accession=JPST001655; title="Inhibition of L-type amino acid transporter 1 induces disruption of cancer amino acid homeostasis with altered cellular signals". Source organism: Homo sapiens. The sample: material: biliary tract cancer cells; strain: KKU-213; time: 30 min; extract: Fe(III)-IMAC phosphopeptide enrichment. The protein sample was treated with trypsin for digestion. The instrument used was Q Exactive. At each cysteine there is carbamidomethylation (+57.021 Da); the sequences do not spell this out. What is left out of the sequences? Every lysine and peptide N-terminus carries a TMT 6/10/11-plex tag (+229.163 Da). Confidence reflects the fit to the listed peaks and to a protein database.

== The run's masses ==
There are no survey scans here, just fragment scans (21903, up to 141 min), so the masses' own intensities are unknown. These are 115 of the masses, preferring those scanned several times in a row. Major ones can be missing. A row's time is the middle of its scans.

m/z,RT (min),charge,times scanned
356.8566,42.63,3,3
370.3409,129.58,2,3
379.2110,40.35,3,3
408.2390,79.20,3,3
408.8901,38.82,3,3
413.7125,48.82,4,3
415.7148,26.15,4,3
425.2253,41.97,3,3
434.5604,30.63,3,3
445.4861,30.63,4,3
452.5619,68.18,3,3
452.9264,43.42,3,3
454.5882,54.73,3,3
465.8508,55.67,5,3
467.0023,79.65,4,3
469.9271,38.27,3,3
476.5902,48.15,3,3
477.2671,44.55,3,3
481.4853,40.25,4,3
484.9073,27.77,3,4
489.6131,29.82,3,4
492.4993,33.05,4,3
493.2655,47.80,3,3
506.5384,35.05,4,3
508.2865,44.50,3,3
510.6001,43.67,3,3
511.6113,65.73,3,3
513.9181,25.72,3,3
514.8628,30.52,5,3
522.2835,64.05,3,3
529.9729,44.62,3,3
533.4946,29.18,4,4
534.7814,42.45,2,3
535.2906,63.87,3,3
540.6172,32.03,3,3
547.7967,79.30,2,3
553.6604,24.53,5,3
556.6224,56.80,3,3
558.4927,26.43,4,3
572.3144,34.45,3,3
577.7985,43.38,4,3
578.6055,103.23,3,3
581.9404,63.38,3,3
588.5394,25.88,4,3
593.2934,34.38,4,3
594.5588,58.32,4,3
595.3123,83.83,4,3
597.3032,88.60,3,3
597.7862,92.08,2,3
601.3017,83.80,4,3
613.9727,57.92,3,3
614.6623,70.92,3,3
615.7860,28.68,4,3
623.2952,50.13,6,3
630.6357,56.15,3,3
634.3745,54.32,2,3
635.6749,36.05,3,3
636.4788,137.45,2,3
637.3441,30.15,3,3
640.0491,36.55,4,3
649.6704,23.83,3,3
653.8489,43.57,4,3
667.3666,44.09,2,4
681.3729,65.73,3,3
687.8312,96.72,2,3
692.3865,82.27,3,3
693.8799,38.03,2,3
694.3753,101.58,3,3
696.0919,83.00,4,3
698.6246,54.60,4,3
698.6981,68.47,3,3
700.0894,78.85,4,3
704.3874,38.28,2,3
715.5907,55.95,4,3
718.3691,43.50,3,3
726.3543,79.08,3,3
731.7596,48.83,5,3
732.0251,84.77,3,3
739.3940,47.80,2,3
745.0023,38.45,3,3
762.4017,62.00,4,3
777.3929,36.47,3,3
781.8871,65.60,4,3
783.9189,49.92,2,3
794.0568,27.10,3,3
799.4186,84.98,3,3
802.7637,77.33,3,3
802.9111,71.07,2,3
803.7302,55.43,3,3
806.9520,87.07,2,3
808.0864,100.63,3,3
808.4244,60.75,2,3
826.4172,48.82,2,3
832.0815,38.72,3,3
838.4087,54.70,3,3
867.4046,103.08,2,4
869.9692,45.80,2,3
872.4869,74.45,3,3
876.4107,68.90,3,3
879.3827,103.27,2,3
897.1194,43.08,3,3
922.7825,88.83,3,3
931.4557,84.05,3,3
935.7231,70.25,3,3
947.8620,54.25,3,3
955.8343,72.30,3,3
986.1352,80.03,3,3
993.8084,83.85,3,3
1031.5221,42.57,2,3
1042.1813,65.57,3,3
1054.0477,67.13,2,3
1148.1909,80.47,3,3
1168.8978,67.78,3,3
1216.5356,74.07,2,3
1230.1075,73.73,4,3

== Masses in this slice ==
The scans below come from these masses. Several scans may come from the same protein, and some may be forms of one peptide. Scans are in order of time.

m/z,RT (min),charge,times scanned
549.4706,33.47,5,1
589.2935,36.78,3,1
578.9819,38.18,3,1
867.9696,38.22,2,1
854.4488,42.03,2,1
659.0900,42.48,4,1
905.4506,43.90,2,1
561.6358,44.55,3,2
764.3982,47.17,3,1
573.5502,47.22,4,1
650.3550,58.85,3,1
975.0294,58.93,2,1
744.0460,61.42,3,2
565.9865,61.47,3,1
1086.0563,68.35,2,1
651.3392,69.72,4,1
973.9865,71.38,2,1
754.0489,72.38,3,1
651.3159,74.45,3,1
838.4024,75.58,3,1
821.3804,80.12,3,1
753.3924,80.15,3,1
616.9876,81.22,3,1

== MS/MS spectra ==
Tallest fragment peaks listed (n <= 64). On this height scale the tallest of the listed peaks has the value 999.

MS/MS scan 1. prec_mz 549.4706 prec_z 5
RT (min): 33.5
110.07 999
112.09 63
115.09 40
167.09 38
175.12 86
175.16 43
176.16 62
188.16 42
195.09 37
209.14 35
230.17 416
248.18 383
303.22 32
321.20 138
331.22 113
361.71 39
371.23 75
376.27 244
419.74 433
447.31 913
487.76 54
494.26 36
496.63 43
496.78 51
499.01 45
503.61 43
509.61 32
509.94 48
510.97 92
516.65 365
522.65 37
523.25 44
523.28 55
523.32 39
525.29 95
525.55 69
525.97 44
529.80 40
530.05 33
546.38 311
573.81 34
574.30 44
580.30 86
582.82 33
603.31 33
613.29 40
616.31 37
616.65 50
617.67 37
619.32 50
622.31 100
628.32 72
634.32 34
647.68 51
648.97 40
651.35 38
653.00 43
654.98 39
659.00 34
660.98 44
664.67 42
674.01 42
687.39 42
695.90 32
Marked peaks:
376.27: y1 +K
447.31: y2 +A
546.38: y3 +V
331.22: b1 +T
321.20: b4²⁺ +PGR
419.74: b6-H3PO4²⁺
496.78: b8-H3PO4²⁺
573.81: b10-H3PO4²⁺
303.22: a1
167.09: internal GH-CO
195.09: internal GH
110.07: imm(H)
112.09: imm(R-NH3)
230.17: tag ion
Proposed sequence: TPGRQS(+79.97)PGPGHRS(+79.97)PDSGHVAK [likely, 75%] / TPGRQS(+79.97)PGPGHRSPDS(+79.97)GHVAK [unlikely, 15%]

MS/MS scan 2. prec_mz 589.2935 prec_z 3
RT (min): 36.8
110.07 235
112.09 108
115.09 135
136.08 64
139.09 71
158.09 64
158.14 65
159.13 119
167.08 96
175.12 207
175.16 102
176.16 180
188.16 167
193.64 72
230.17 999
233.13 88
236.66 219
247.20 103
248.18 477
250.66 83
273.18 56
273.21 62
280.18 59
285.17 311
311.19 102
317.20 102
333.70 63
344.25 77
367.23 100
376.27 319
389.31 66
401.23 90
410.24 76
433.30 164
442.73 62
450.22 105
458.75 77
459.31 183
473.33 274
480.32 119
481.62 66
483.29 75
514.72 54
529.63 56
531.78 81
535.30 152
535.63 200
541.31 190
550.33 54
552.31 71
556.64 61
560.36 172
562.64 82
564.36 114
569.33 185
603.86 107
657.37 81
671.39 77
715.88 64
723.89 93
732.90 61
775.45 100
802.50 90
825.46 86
Marked peaks: nothing assigned
Proposed sequence: not identified

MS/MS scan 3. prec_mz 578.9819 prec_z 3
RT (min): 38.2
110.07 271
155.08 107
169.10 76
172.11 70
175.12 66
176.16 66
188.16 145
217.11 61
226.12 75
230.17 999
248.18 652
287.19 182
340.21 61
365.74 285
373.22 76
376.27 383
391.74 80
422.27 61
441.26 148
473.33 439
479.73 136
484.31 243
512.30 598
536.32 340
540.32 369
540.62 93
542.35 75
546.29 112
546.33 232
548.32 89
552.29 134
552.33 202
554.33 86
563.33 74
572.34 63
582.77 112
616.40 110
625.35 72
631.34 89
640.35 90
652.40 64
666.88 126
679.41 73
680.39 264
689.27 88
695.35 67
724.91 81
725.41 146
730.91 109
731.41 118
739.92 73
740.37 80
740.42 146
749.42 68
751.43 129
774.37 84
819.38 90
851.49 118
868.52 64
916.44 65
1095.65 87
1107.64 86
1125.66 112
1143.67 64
Marked peaks:
376.27: y1 +K
365.74: y4²⁺ +PTR
287.19: b1 +G
441.26: b3 +PG
512.30: b4 +A
680.39: b6 +PA
751.43: b7 +A
616.40: y3-NH3
1125.66: y9-H3PO4
563.33: y9-H3PO4²⁺
631.34: b12-H3PO4²⁺
484.31: a4
652.40: a6
546.33: prec-H3PO4³⁺
226.12: internal PGA
230.17: tag ion
Proposed sequence: GPGAPAASS(+79.97)PTRK [likely, 80%] / GPGAPAAS(+79.97)SPTRK [unlikely, 20%]

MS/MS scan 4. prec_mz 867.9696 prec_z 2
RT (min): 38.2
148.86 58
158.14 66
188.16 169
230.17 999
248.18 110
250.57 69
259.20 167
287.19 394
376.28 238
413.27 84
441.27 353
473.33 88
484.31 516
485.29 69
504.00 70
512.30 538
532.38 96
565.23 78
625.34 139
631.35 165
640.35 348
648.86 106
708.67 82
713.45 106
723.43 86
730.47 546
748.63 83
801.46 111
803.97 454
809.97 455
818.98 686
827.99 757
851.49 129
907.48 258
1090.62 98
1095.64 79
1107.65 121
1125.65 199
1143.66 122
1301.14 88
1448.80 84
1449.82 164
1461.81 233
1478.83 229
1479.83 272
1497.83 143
Marked peaks:
376.28: y1 +K
532.38: y2 +R
730.47: y4 +PT
287.19: b1 +G
441.27: b3 +PG
512.30: b4 +A
713.45: y4-NH3
1125.65: y9-H3PO4
907.48: b9-H3PO4
631.35: b12-H3PO4²⁺
259.20: a1
413.27: a3
484.31: a4
818.98: prec-H3PO4²⁺
230.17: tag ion
Proposed sequence: GPGAPAASS(+79.97)PTRK [probable, 90%] / GPGAPAAS(+79.97)SPTRK [unlikely, 5%]

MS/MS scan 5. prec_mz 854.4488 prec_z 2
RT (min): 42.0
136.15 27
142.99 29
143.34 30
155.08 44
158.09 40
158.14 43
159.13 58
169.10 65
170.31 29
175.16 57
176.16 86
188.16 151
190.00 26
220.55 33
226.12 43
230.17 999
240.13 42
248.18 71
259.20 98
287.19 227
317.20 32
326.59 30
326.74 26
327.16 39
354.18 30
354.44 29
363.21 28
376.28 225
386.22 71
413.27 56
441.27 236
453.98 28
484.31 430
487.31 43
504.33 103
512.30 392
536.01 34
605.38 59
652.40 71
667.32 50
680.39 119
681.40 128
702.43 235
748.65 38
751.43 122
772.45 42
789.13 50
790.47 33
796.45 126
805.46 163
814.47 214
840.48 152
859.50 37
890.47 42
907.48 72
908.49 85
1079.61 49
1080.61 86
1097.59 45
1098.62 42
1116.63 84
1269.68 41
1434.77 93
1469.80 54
Marked peaks:
376.28: y1 +K
504.33: y2 +Q
605.38: y3 +T
702.43: y4 +P
287.19: b1 +G
441.27: b3 +PG
512.30: b4 +A
680.39: b6 +PA
751.43: b7 +A
487.31: y2-NH3
907.48: b9-H3PO4
259.20: a1
413.27: a3
484.31: a4
652.40: a6
226.12: internal PGA
240.13: internal APA
327.16: internal PTQ
230.17: tag ion
681.40: b6 isotope
908.49: b9-H3PO4 isotope
Proposed sequence: GPGAPAASS(+79.97)PTQK isolated at M+1 [probable, 85%] / GPGAPAAS(+79.97)SPTQK isolated at M+1 [unlikely, 15%]

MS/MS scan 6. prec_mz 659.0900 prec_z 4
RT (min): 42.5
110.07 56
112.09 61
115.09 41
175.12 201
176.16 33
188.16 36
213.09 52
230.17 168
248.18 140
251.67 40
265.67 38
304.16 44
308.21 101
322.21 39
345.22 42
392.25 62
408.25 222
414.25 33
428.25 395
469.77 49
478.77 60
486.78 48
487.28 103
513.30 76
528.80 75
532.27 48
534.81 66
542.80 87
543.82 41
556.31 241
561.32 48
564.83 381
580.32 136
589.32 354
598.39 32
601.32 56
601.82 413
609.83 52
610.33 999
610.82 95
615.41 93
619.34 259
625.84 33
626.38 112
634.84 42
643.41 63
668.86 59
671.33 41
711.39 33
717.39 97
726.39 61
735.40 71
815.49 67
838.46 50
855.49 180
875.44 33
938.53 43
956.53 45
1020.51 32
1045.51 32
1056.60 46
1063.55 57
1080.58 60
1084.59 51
Marked peaks:
175.12: y1 +R
304.16: y2 +E
815.49: y5 +PKG
408.25: y5²⁺
265.67: b3²⁺ +RGS
643.41: b4 +L
322.21: b4²⁺
855.49: b6 +PD
428.25: b6²⁺
956.53: b7 +T
478.77: b7²⁺
1084.59: b8 +Q
542.80: b8²⁺
634.84: b10²⁺ +PS
726.39: y12-H3PO4²⁺
513.30: b3-NH3
626.38: b4-NH3
838.46: b6-NH3
938.53: b7-H2O
469.77: b7-H2O²⁺
625.84: b10-H2O²⁺
615.41: a4
1056.60: a8
112.09: imm(R-NH3)
230.17: tag ion
Proposed sequence: RGSLPDTQPSQGPST(+79.97)PKGER [likely, 70%] / RGSLPDTQPSQGPS(+79.97)TPKGER [unlikely, 10%] / RGSLPDTQPS(+79.97)QGPSTPKGER [unlikely, 10%]

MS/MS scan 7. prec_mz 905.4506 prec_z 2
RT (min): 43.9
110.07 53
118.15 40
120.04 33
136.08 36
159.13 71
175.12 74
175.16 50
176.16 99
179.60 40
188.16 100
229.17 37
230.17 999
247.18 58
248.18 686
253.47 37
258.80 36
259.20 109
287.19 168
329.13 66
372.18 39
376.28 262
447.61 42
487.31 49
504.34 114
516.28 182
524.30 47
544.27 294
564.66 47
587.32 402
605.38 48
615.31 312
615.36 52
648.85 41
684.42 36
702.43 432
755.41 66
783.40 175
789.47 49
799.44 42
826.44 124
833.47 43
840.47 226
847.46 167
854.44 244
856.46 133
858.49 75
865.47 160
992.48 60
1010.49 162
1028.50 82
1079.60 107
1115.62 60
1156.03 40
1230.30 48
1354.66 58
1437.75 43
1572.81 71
Marked peaks:
376.28: y1 +K
504.34: y2 +Q
605.38: y3 +T
702.43: y4 +P
789.47: y5 +S
287.19: b1 +G
544.27: b3 +PC
615.31: b4 +A
783.40: b6 +PA
854.44: b7 +A
487.31: y2-NH3
684.42: y4-H2O
858.49: y6-H3PO4
1010.49: b9-H3PO4
259.20: a1
516.28: a3
587.32: a4
755.41: a6
826.44: a7
856.46: prec-H3PO4²⁺
329.13: internal PCA
230.17: tag ion
Proposed sequence: GPCAPAAS(+79.97)SPTQK [likely, 80%] / GPCAPAASS(+79.97)PTQK [unlikely, 20%]

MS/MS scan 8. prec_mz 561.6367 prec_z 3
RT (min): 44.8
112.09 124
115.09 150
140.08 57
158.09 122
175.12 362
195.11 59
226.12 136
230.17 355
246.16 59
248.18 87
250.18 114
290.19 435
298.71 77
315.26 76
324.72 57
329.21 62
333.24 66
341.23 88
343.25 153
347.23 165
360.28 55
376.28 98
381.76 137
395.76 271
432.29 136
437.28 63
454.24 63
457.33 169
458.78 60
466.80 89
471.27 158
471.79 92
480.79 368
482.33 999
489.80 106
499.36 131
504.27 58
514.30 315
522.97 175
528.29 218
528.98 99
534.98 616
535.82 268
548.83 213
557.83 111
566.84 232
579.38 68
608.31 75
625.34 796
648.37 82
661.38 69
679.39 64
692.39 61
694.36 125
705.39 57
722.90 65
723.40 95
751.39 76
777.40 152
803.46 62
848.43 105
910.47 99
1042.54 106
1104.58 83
Marked peaks:
175.12: y1 +R
246.16: y2 +A
471.27: y4 +PQ
528.29: y5 +G
625.34: y6 +P
343.25: b1 +L
499.36: b2 +R
250.18: b2²⁺
298.71: b3²⁺ +P
347.23: b4²⁺ +P
395.76: b5²⁺ +P
158.09: y1-NH3
454.24: y4-NH3
608.31: y6-NH3
694.36: y7-H3PO4
482.33: b2-NH3
579.38: b3-NH3
290.19: b3-NH3²⁺
437.28: b6-H2O²⁺
480.79: b7-H3PO4²⁺
557.83: b9-H3PO4²⁺
315.26: a1
528.98: prec-H3PO4³⁺
195.11: internal PP
226.12: internal PQ
112.09: imm(R-NH3)
230.17: tag ion
Proposed sequence: LRPPPTS(+79.97)PGPQAR [probable, 90%] / LRPPPT(+79.97)SPGPQAR [unlikely, 5%]

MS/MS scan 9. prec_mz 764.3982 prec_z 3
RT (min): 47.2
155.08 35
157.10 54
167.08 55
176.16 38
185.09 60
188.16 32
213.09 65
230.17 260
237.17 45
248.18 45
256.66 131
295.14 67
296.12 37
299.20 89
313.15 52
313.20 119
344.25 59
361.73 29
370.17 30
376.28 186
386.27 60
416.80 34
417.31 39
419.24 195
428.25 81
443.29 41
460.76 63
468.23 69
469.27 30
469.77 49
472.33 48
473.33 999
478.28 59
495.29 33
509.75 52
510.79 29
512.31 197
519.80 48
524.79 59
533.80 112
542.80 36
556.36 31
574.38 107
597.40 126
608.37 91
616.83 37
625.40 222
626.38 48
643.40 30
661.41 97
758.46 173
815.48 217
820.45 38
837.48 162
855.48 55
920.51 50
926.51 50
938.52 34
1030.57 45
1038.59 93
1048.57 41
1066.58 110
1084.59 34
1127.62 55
Marked peaks:
376.28: y1 +K
473.33: y2 +P
237.17: y2²⁺
574.38: y3 +T
661.41: y4 +S
758.46: y5 +P
815.48: y6 +G
1030.57: y8 +SQ
1127.62: y9 +P
386.27: b1 +R
443.29: b2 +G
468.23: b6²⁺
556.36: y3-H2O
926.51: y7-NH3
512.31: b3-H3PO4
256.66: b3-H3PO4²⁺
625.40: b4-H3PO4
313.20: b4-H3PO4²⁺
361.73: b5-H3PO4²⁺
837.48: b6-H3PO4
419.24: b6-H3PO4²⁺
938.52: b7-H3PO4
469.77: b7-H3PO4²⁺
509.75: b7-H2O²⁺
1066.58: b8-H3PO4
533.80: b8-H3PO4²⁺
155.08: internal GP
157.10: internal PS-CO
167.08: internal PS-H2O
185.09: internal PS
213.09: internal PD
295.14: internal QPS-H2O
313.15: internal QPS
370.17: internal PSQG
230.17: tag ion
Proposed sequence: RGS(+79.97)LPDTQPSQGPSTPK [confident, 99%]

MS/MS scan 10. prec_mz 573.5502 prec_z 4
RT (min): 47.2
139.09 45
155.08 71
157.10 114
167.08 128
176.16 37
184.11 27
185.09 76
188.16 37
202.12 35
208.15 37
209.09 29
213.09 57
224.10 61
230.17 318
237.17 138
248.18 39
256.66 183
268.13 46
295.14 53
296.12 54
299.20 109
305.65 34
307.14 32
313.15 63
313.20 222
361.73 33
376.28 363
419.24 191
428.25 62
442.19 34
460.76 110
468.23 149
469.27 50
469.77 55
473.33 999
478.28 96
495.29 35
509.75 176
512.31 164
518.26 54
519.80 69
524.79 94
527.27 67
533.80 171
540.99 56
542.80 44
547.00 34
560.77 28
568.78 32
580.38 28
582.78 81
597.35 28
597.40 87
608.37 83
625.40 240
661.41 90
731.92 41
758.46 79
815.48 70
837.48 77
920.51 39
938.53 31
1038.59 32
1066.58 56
Same neutral mass as scan 9, at another charge and at about the same time. The peaks in common include that scan's b6²⁺, y1, y2, y2²⁺, y4, y5 and y6.
Marked peaks:
376.28: y1 +K
473.33: y2 +P
237.17: y2²⁺
661.41: y4 +ST
758.46: y5 +P
815.48: y6 +G
305.65: b3²⁺ +RGS(+79.97)
468.23: b6²⁺ +LPD
582.78: b8²⁺ +TQ
512.31: b3-H3PO4
256.66: b3-H3PO4²⁺
625.40: b4-H3PO4
313.20: b4-H3PO4²⁺
361.73: b5-H3PO4²⁺
837.48: b6-H3PO4
419.24: b6-H3PO4²⁺
938.53: b7-H3PO4
469.77: b7-H3PO4²⁺
509.75: b7-H2O²⁺
1066.58: b8-H3PO4
533.80: b8-H3PO4²⁺
155.08: internal GP
157.10: internal PS-CO
167.08: internal PS-H2O
185.09: internal PS
213.09: internal PD
295.14: internal QPS-H2O
313.15: internal QPS
442.19: internal PDTQ
230.17: tag ion
Proposed sequence: RGS(+79.97)LPDTQPSQGPSTPK [confident, 99%]

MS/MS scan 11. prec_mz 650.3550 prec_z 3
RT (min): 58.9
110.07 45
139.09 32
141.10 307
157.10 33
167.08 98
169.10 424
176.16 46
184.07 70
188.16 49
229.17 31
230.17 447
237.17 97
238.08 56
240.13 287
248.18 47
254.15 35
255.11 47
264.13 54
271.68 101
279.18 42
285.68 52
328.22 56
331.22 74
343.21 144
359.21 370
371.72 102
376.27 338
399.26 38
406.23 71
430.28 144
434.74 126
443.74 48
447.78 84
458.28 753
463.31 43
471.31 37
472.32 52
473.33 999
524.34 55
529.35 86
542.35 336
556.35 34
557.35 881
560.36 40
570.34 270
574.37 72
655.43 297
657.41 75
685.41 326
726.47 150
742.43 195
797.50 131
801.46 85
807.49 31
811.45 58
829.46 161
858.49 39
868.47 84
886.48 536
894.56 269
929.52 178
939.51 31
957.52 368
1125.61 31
Marked peaks:
376.27: y1 +K
473.33: y2 +P
237.17: y2²⁺
359.21: b1 +E
458.28: b2 +V
557.35: b3 +V
685.41: b4 +Q
742.43: b5 +G
829.46: b6 +S
886.48: b7 +G
957.52: b8 +A
1125.61: b10 +PA
542.35: y3-H3PO4
271.68: y3-H3PO4²⁺
655.43: y4-H3PO4
328.22: y4-H3PO4²⁺
726.47: y5-H3PO4
797.50: y6-H3PO4
399.26: y6-H3PO4²⁺
894.56: y7-H3PO4
447.78: y7-H3PO4²⁺
811.45: b6-H2O
868.47: b7-H2O
939.51: b8-H2O
331.22: a1
430.28: a2
529.35: a3
657.41: a4
801.46: a6
858.49: a7
929.52: a8
141.10: internal AP-CO
169.10: internal AP
240.13: internal APA
230.17: tag ion
Proposed sequence: EVVQGSGAPAALS(+79.97)PK [confident, 99%]

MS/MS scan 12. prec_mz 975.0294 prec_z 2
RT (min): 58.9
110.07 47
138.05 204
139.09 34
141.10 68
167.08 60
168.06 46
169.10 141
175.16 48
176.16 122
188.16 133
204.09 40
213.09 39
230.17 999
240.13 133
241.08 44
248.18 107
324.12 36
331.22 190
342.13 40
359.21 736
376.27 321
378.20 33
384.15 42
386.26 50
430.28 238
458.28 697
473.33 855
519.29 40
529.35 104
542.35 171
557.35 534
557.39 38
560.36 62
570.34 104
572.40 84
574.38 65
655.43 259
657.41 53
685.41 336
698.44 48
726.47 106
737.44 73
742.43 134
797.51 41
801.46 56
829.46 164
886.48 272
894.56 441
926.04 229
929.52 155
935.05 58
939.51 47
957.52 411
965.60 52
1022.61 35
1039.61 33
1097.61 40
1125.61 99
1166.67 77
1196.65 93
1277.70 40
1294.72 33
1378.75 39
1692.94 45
Same neutral mass as scan 11, at another charge and at about the same time. The peaks in common include that scan's b4, b5, b6, b7, b8, b10, y1 and y2.
Marked peaks:
376.27: y1 +K
473.33: y2 +P
359.21: b1 +E
458.28: b2 +V
557.35: b3 +V
685.41: b4 +Q
742.43: b5 +G
829.46: b6 +S
886.48: b7 +G
957.52: b8 +A
1125.61: b10 +PA
1196.65: b11 +A
542.35: y3-H3PO4
655.43: y4-H3PO4
726.47: y5-H3PO4
797.51: y6-H3PO4
894.56: y7-H3PO4
965.60: y8-H3PO4
1022.61: y9-H3PO4
1166.67: y11-H3PO4
1294.72: y12-H3PO4
939.51: b8-H2O
1378.75: b13-H3PO4
331.22: a1
430.28: a2
529.35: a3
657.41: a4
801.46: a6
929.52: a8
1097.61: a10
926.04: prec-H3PO4²⁺
141.10: internal AP-CO
169.10: internal AP
240.13: internal APA
230.17: tag ion
Proposed sequence: EVVQGSGAPAALS(+79.97)PK [confident, 99%]

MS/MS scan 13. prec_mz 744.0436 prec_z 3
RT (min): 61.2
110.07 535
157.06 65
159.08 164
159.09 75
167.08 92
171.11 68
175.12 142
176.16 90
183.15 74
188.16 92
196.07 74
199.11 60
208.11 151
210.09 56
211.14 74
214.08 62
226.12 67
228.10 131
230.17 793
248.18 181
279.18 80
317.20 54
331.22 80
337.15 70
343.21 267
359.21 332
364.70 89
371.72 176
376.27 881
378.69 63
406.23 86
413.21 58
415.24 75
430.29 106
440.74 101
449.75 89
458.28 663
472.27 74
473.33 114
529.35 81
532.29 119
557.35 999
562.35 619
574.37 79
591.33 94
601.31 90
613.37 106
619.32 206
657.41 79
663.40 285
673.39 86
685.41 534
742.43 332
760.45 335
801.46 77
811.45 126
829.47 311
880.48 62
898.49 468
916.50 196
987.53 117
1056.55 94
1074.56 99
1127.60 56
Marked peaks:
376.27: y1 +K
562.35: y2 +W
663.40: y3 +T
760.45: y4 +P
359.21: b1 +E
458.28: b2 +V
557.35: b3 +V
685.41: b4 +Q
742.43: b5 +G
829.47: b6 +S
916.50: b7 +S
987.53: b8 +A
1074.56: b9 +S
415.24: y5-H3PO4²⁺
811.45: b6-H2O
1056.55: b9-H2O
1127.60: b10-H2O
331.22: a1
430.29: a2
529.35: a3
657.41: a4
801.46: a6
159.08: internal SA
171.11: internal PT-CO
199.11: internal PT
159.09: imm(W)
230.17: tag ion
Proposed sequence: EVVQGSSASAASS(+79.97)PTWK [likely, 75%] / EVVQGSSASAAS(+79.97)SPTWK [unlikely, 20%]

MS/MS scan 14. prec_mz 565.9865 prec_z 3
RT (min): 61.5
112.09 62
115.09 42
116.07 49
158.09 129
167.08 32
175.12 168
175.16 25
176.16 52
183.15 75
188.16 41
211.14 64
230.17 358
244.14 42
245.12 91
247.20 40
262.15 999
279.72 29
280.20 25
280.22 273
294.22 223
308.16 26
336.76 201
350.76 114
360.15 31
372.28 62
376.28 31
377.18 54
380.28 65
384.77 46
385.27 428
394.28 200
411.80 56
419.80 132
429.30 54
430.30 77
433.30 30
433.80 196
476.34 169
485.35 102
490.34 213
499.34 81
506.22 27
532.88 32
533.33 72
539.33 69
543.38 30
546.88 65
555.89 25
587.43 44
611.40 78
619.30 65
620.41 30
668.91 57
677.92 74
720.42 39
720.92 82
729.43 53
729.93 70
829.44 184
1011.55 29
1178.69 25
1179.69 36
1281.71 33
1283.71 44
Marked peaks:
175.12: y1 +R
262.15: y2 +S
377.18: y3 +D
506.22: y4 +E
619.30: y5 +I
829.44: y7 +PI
587.43: b1 +K
294.22: b1²⁺
350.76: b2²⁺ +L
539.33: b5²⁺ +S(+79.97)PI
158.09: y1-NH3
244.14: y2-H2O
245.12: y2-NH3
360.15: y3-NH3
1011.55: y9-H3PO4
385.27: b3-H3PO4²⁺
433.80: b4-H3PO4²⁺
490.34: b5-H3PO4²⁺
546.88: b6-H3PO4²⁺
611.40: b7-H3PO4²⁺
668.91: b8-H3PO4²⁺
533.33: prec-H3PO4³⁺
183.15: internal PI-CO
211.14: internal PI
112.09: imm(R-NH3)
230.17: tag ion
Proposed sequence: KLS(+79.97)PIIEDSR [confident, 99%]

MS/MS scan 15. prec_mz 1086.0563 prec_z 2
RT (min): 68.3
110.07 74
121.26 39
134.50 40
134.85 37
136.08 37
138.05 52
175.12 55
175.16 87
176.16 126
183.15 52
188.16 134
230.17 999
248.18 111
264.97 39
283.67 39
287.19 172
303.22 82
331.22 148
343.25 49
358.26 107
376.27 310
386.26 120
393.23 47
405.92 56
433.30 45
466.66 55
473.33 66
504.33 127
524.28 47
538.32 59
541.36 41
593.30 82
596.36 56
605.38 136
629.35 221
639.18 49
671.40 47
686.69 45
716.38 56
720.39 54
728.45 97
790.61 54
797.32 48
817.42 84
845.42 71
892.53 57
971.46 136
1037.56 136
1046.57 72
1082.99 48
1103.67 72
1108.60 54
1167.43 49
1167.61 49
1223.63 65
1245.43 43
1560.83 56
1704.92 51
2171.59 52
Marked peaks:
376.27: y1 +K
504.33: y2 +Q
605.38: y3 +T
892.53: y6 +SSL
287.19: b1 +G
386.26: b2 +V
629.35: b4 +QD
716.38: b5 +S
845.42: b6 +E
971.46: b8-H3PO4
358.26: a2
817.42: a6
230.17: tag ion
Proposed sequence: GVQDSEGS(+79.97)PISSLTQK [confident, 98%]

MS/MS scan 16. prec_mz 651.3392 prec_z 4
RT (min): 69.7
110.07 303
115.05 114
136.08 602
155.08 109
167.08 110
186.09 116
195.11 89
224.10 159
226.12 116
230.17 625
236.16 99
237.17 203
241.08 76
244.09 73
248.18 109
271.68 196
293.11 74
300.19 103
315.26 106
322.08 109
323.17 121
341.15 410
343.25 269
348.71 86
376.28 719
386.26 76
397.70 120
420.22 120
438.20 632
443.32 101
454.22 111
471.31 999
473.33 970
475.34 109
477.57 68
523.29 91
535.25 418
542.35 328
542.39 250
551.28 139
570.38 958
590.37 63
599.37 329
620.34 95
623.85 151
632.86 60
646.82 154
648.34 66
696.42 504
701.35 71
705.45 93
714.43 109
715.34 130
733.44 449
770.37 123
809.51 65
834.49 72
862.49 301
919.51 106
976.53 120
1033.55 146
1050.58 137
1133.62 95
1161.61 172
Marked peaks:
376.28: y1 +K
473.33: y2 +P
237.17: y2²⁺
397.70: y5²⁺ +PGS(+79.97)
343.25: b1 +L
471.31: b2 +Q
570.38: b3 +V
733.44: b4 +Y
862.49: b5 +E
919.51: b6 +G
976.53: b7 +G
1033.55: b8 +G
1161.61: b9 +Q
542.35: y3-H3PO4
271.68: y3-H3PO4²⁺
599.37: y4-H3PO4
300.19: y4-H3PO4²⁺
696.42: y5-H3PO4
348.71: y5-H3PO4²⁺
809.51: y6-H3PO4
623.85: y10-H3PO4²⁺
315.26: a1
443.32: a2
542.39: a3
705.45: a4
834.49: a5
1133.62: a9
115.05: internal GG
155.08: internal PG
186.09: internal GQ
195.11: internal PP
226.12: internal QP
244.09: internal QD
293.11: internal YE
322.08: internal PGS(+79.97)
323.17: internal QPP
341.15: internal PQD
420.22: internal QPPP
438.20: internal PPQD
535.25: internal PPPQD
551.28: internal PPQDL
648.34: internal PPPQDL
136.08: imm(Y)
230.17: tag ion
Proposed sequence: LQVYEGGGQPPPQDLPGS(+79.97)PK [confident, 99%]

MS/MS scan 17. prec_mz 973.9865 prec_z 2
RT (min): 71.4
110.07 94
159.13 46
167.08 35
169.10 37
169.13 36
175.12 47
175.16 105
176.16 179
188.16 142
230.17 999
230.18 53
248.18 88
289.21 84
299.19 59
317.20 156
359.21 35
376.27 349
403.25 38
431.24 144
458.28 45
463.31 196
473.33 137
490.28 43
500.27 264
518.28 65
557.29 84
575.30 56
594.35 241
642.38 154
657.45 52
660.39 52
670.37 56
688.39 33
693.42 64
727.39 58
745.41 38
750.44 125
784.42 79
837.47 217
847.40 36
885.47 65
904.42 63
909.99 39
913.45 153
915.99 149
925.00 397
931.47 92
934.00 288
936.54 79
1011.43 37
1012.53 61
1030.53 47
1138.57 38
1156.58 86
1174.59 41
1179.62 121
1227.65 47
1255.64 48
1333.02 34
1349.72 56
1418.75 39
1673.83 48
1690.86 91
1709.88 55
Marked peaks:
376.27: y1 +K
463.31: y2 +S
594.35: y3 +M
693.42: y4 +V
750.44: y5 +G
837.47: y6 +S
936.54: y7 +V
1179.62: y10 +GGE
1349.72: y12 +GL
317.20: b1 +S
431.24: b2 +N
1011.43: b8
1418.75: y13-H3PO4
500.27: b3-H3PO4
557.29: b4-H3PO4
670.37: b5-H3PO4
727.39: b6-H3PO4
784.42: b7-H3PO4
913.45: b8-H3PO4
1012.53: b9-H3PO4
1156.58: b11-H3PO4
1255.64: b12-H3PO4
289.21: a1
403.25: a2
925.00: prec-H3PO4²⁺
230.17: tag ion
Proposed sequence: SNS(+79.97)GLGGEVSGVMSK [confident, 99%]

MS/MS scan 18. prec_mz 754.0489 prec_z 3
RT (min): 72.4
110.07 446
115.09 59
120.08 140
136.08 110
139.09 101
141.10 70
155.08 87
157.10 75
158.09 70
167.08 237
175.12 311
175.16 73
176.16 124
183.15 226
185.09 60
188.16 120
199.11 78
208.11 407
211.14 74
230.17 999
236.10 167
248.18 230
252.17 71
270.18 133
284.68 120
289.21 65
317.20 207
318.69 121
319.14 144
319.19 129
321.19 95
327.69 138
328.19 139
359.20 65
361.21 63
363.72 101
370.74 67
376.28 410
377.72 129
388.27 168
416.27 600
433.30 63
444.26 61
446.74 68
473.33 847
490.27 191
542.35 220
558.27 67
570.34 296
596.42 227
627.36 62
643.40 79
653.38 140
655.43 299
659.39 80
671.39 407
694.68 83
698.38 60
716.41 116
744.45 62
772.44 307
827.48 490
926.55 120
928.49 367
Marked peaks:
376.28: y1 +K
473.33: y2 +P
317.20: b1 +S
416.27: b2 +V
570.34: b4 +PG
671.39: b5 +T
772.44: b6 +T
542.35: y3-H3PO4
655.43: y4-H3PO4
827.48: y6-H3PO4
926.55: y7-H3PO4
653.38: b5-H2O
928.49: b8-H3PO4
289.21: a1
388.27: a2
643.40: a5
744.45: a6
155.08: internal PG
157.10: internal VG
183.15: internal PL-CO
211.14: internal PL
270.18: internal LVG
230.17: tag ion
Proposed sequence: SVPGTTSS(+79.97)PLVGDIS(+79.97)PK [likely, 65%] / SVPGTTS(+79.97)SPLVGDIS(+79.97)PK [unlikely, 30%]

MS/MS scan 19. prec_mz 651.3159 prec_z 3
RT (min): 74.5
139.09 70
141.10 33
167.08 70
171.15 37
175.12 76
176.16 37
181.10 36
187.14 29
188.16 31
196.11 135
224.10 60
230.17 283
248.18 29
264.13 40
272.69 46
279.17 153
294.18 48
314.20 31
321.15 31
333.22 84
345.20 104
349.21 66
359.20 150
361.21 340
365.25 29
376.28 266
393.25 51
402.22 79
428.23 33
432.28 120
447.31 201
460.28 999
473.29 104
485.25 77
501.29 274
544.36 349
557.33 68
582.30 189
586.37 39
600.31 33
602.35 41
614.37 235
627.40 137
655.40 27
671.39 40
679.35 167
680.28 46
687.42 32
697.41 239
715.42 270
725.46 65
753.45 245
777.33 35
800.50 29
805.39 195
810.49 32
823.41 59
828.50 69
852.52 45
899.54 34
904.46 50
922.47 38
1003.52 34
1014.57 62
Marked peaks:
175.12: y1 +R
359.20: y3 +PS
680.28: y6 +PGS(+79.97)
777.33: y7 +P
361.21: b1 +M
460.28: b2 +V
557.33: b3 +P
753.45: b5 +PV
852.52: b6 +V
428.23: y4-H3PO4
485.25: y5-H3PO4
582.30: y6-H3PO4
679.35: y7-H3PO4
333.22: a1
432.28: a2
725.46: a5
294.18: internal VPP
393.25: internal VPPV
230.17: tag ion
Proposed sequence: MVPPVVVGS(+79.97)PPGS(+79.97)PSR [confident, 98%]

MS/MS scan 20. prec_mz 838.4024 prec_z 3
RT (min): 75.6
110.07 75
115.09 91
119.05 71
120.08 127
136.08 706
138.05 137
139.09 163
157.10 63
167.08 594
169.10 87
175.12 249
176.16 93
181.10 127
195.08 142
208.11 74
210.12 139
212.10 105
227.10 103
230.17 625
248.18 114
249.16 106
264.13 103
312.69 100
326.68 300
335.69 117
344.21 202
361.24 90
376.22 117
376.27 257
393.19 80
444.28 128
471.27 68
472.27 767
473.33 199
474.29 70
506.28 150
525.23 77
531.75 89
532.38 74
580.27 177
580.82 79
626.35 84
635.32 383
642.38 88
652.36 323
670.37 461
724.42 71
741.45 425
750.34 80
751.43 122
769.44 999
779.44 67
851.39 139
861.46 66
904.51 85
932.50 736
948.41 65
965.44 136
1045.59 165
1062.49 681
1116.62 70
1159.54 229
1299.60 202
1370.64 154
Marked peaks:
175.12: y1 +R
393.19: y3 +MS
506.28: y4 +L
635.32: y5 +E
750.34: y6 +D
851.39: y7 +T
965.44: y8 +N
1062.49: y9 +P
531.75: y9²⁺
1159.54: y10 +P
580.27: y10²⁺
344.21: b1 +N
472.27: b2 +Q
670.37: b4 +PT
769.44: b5 +V
932.50: b6 +Y
1045.59: b7 +I
1116.62: b8 +A
948.41: y8-NH3
1299.60: y12-H3PO4
1370.64: y13-H3PO4
652.36: b4-H2O
751.43: b5-H2O
444.28: a2
642.38: a4
741.45: a5
904.51: a6
212.10: internal PN
376.22: internal VYI
525.23: internal PPNTD
136.08: imm(Y)
230.17: tag ion
Proposed sequence: NQPTVYIAAS(+79.97)PPNTDELMSR [confident, 99%]

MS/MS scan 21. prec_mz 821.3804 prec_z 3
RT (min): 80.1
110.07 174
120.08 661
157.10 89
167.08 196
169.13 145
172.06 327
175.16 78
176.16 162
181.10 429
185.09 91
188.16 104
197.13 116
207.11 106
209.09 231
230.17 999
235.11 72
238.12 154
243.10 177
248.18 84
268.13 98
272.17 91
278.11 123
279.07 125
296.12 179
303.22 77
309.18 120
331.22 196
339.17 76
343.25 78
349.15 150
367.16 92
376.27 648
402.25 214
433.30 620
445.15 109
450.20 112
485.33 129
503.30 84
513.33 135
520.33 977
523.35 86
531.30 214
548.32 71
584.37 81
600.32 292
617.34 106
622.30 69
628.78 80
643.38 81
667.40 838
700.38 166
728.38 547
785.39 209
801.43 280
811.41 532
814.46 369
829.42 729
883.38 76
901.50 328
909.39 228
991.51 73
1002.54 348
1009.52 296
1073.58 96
Marked peaks:
376.27: y1 +K
433.30: y2 +G
520.33: y3 +S
667.40: y4 +F
814.46: y5 +F
901.50: y6 +S
1002.54: y7 +T
1073.58: y8 +A
331.22: b1 +T
402.25: b2 +A
531.30: b3 +E
600.32: b4-H3PO4
728.38: b5-H3PO4
829.42: b6-H3PO4
909.39: b6-H2O
303.22: a1
503.30: a3
157.10: internal PS-CO
167.08: internal PS-H2O
185.09: internal PS
207.11: internal SF-CO
235.11: internal SF
279.07: internal PT(+79.97)
120.08: imm(F)
230.17: tag ion
Proposed sequence: TAES(+79.97)QTPT(+79.97)PSATSFFSGK [likely, 75%] / TAESQT(+79.97)PT(+79.97)PSATSFFSGK [unlikely, 10%] / TAES(+79.97)QTPTPS(+79.97)ATSFFSGK [unlikely, 10%]

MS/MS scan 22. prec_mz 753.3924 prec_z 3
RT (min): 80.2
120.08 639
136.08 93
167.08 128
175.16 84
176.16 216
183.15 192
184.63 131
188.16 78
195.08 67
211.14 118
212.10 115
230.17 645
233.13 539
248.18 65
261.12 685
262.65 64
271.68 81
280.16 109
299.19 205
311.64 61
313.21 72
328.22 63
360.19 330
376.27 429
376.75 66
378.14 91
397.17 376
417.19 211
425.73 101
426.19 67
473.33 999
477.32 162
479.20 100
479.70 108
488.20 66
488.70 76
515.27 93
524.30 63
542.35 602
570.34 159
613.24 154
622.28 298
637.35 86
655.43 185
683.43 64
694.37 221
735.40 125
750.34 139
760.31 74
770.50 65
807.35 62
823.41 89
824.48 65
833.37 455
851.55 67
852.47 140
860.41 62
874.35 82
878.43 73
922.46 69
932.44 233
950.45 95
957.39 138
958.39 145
Marked peaks:
376.27: y1 +K
473.33: y2 +P
425.73: y5²⁺ +PLS(+79.97)
397.17: b1 +S(+79.97)
622.28: b3 +PQ
750.34: b4 +Q
950.45: b6 +TV
542.35: y3-H3PO4
271.68: y3-H3PO4²⁺
655.43: y4-H3PO4
735.40: y4-H2O
328.22: y4-H3PO4²⁺
376.75: y5-H3PO4²⁺
851.55: y6-H3PO4
524.30: b3-H3PO4
833.37: b5-H2O
852.47: b6-H3PO4
932.44: b6-H2O
922.46: a6
360.19: internal VPY
378.14: internal PLS(+79.97)
136.08: imm(Y)
230.17: tag ion
Proposed sequence: S(+79.97)PQQTVPYVVPLS(+79.97)PK [confident, 99%]

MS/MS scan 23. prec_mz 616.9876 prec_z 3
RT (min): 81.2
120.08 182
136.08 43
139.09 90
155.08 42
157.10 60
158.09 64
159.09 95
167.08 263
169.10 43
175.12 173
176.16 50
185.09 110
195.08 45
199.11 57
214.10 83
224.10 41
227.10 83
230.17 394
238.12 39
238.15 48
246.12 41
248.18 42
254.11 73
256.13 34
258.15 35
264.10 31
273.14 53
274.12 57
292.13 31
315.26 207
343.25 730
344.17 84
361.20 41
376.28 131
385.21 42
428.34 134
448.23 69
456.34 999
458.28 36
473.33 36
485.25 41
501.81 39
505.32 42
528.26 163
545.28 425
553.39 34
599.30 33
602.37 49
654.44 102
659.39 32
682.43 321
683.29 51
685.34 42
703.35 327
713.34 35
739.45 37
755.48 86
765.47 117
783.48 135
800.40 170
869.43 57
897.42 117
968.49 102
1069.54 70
Marked peaks:
175.12: y1 +R
361.20: y2 +W
448.23: y3 +S
545.28: y4 +P
273.14: y4²⁺
703.35: y6 +SA
800.40: y7 +P
343.25: b1 +L
456.34: b2 +L
553.39: b3 +P
682.43: b4 +E
783.48: b5 +T
158.09: y1-NH3
344.17: y2-NH3
528.26: y4-NH3
599.30: y5-NH3
685.34: y6-H2O
869.43: y8-H3PO4
968.49: y9-H3PO4
1069.54: y10-H3PO4
765.47: b5-H2O
315.26: a1
428.34: a2
654.44: a4
755.48: a5
157.10: internal PS-CO
167.08: internal PS-H2O
169.10: internal AP
185.09: internal PS
199.11: internal PE-CO
227.10: internal PE
238.12: internal PSA-H2O
246.12: internal SW-CO
256.13: internal PSA
274.12: internal SW
159.09: imm(W)
230.17: tag ion
Proposed sequence: LLPETVS(+79.97)PSAPSWR [confident, 99%]

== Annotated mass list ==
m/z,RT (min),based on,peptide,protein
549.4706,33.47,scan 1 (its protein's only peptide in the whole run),TPGRQS(+79.97)PGPGHRS(+79.97)PDSGHVAK (site uncertain),AXIN1 (rests on one peptide)
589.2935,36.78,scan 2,no label,-
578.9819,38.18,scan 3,GPGAPAASS(+79.97)PTRK (site uncertain),CRYBG2
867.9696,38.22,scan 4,GPGAPAASS(+79.97)PTRK (site uncertain),CRYBG2
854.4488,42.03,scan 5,GPGAPAASS(+79.97)PTQK isolated at M+1 (site uncertain),CRYBG2
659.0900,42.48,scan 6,RGSLPDTQPSQGPST(+79.97)PKGER (site uncertain),KIF18B
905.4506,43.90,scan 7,GPCAPAAS(+79.97)SPTQK (site uncertain),CRYBG2
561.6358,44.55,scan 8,LRPPPTS(+79.97)PGPQAR (site uncertain),TSC22D4
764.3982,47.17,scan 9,RGS(+79.97)LPDTQPSQGPSTPK,KIF18B
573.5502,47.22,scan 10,RGS(+79.97)LPDTQPSQGPSTPK,KIF18B
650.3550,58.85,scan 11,EVVQGSGAPAALS(+79.97)PK,CRYBG2
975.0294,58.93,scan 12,EVVQGSGAPAALS(+79.97)PK,CRYBG2
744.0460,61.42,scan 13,EVVQGSSASAASS(+79.97)PTWK (site uncertain),CRYBG2
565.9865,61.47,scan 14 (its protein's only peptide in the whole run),KLS(+79.97)PIIEDSR,BUB1B (rests on one peptide)
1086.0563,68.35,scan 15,GVQDSEGS(+79.97)PISSLTQK,CRYBG2
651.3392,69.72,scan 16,LQVYEGGGQPPPQDLPGS(+79.97)PK,KIF18B
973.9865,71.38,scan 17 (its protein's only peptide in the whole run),SNS(+79.97)GLGGEVSGVMSK,LIMD1 (rests on one peptide)
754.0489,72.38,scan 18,SVPGTTSS(+79.97)PLVGDIS(+79.97)PK (site uncertain),SCML2
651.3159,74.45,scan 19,MVPPVVVGS(+79.97)PPGS(+79.97)PSR,CRYBG2
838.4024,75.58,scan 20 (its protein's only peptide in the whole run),NQPTVYIAAS(+79.97)PPNTDELMSR,TAB2 (rests on one peptide)
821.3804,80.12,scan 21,TAES(+79.97)QTPT(+79.97)PSATSFFSGK (site uncertain),ADAR
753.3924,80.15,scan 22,S(+79.97)PQQTVPYVVPLS(+79.97)PK,SCML2
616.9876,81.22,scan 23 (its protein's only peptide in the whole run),LLPETVS(+79.97)PSAPSWR,CBX6 (rests on one peptide)

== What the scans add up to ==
- Scans 3, 4, 5, 7, 11, 12, 13, 15 and 19: 7 peptides of Beta/gamma crystallin domain-containing protein 2 (CRYBG2, Q8N1P7). These scans cover residues 216-231, 466-495, 500-512, 602-629 and 681-696 of its 1661 residues.
- Scans 6, 9, 10 and 16: 3 peptides of Kinesin-like protein KIF18B (KIF18B, Q86Y91). These scans cover residues 387-406 and 660-679 of its 852 residues.
- Scans 18 and 22: 2 peptides of Sex comb on midleg-like protein 2 (SCML2, Q9UQR0). These scans cover residues 499-513 and 576-592 of its 700 residues.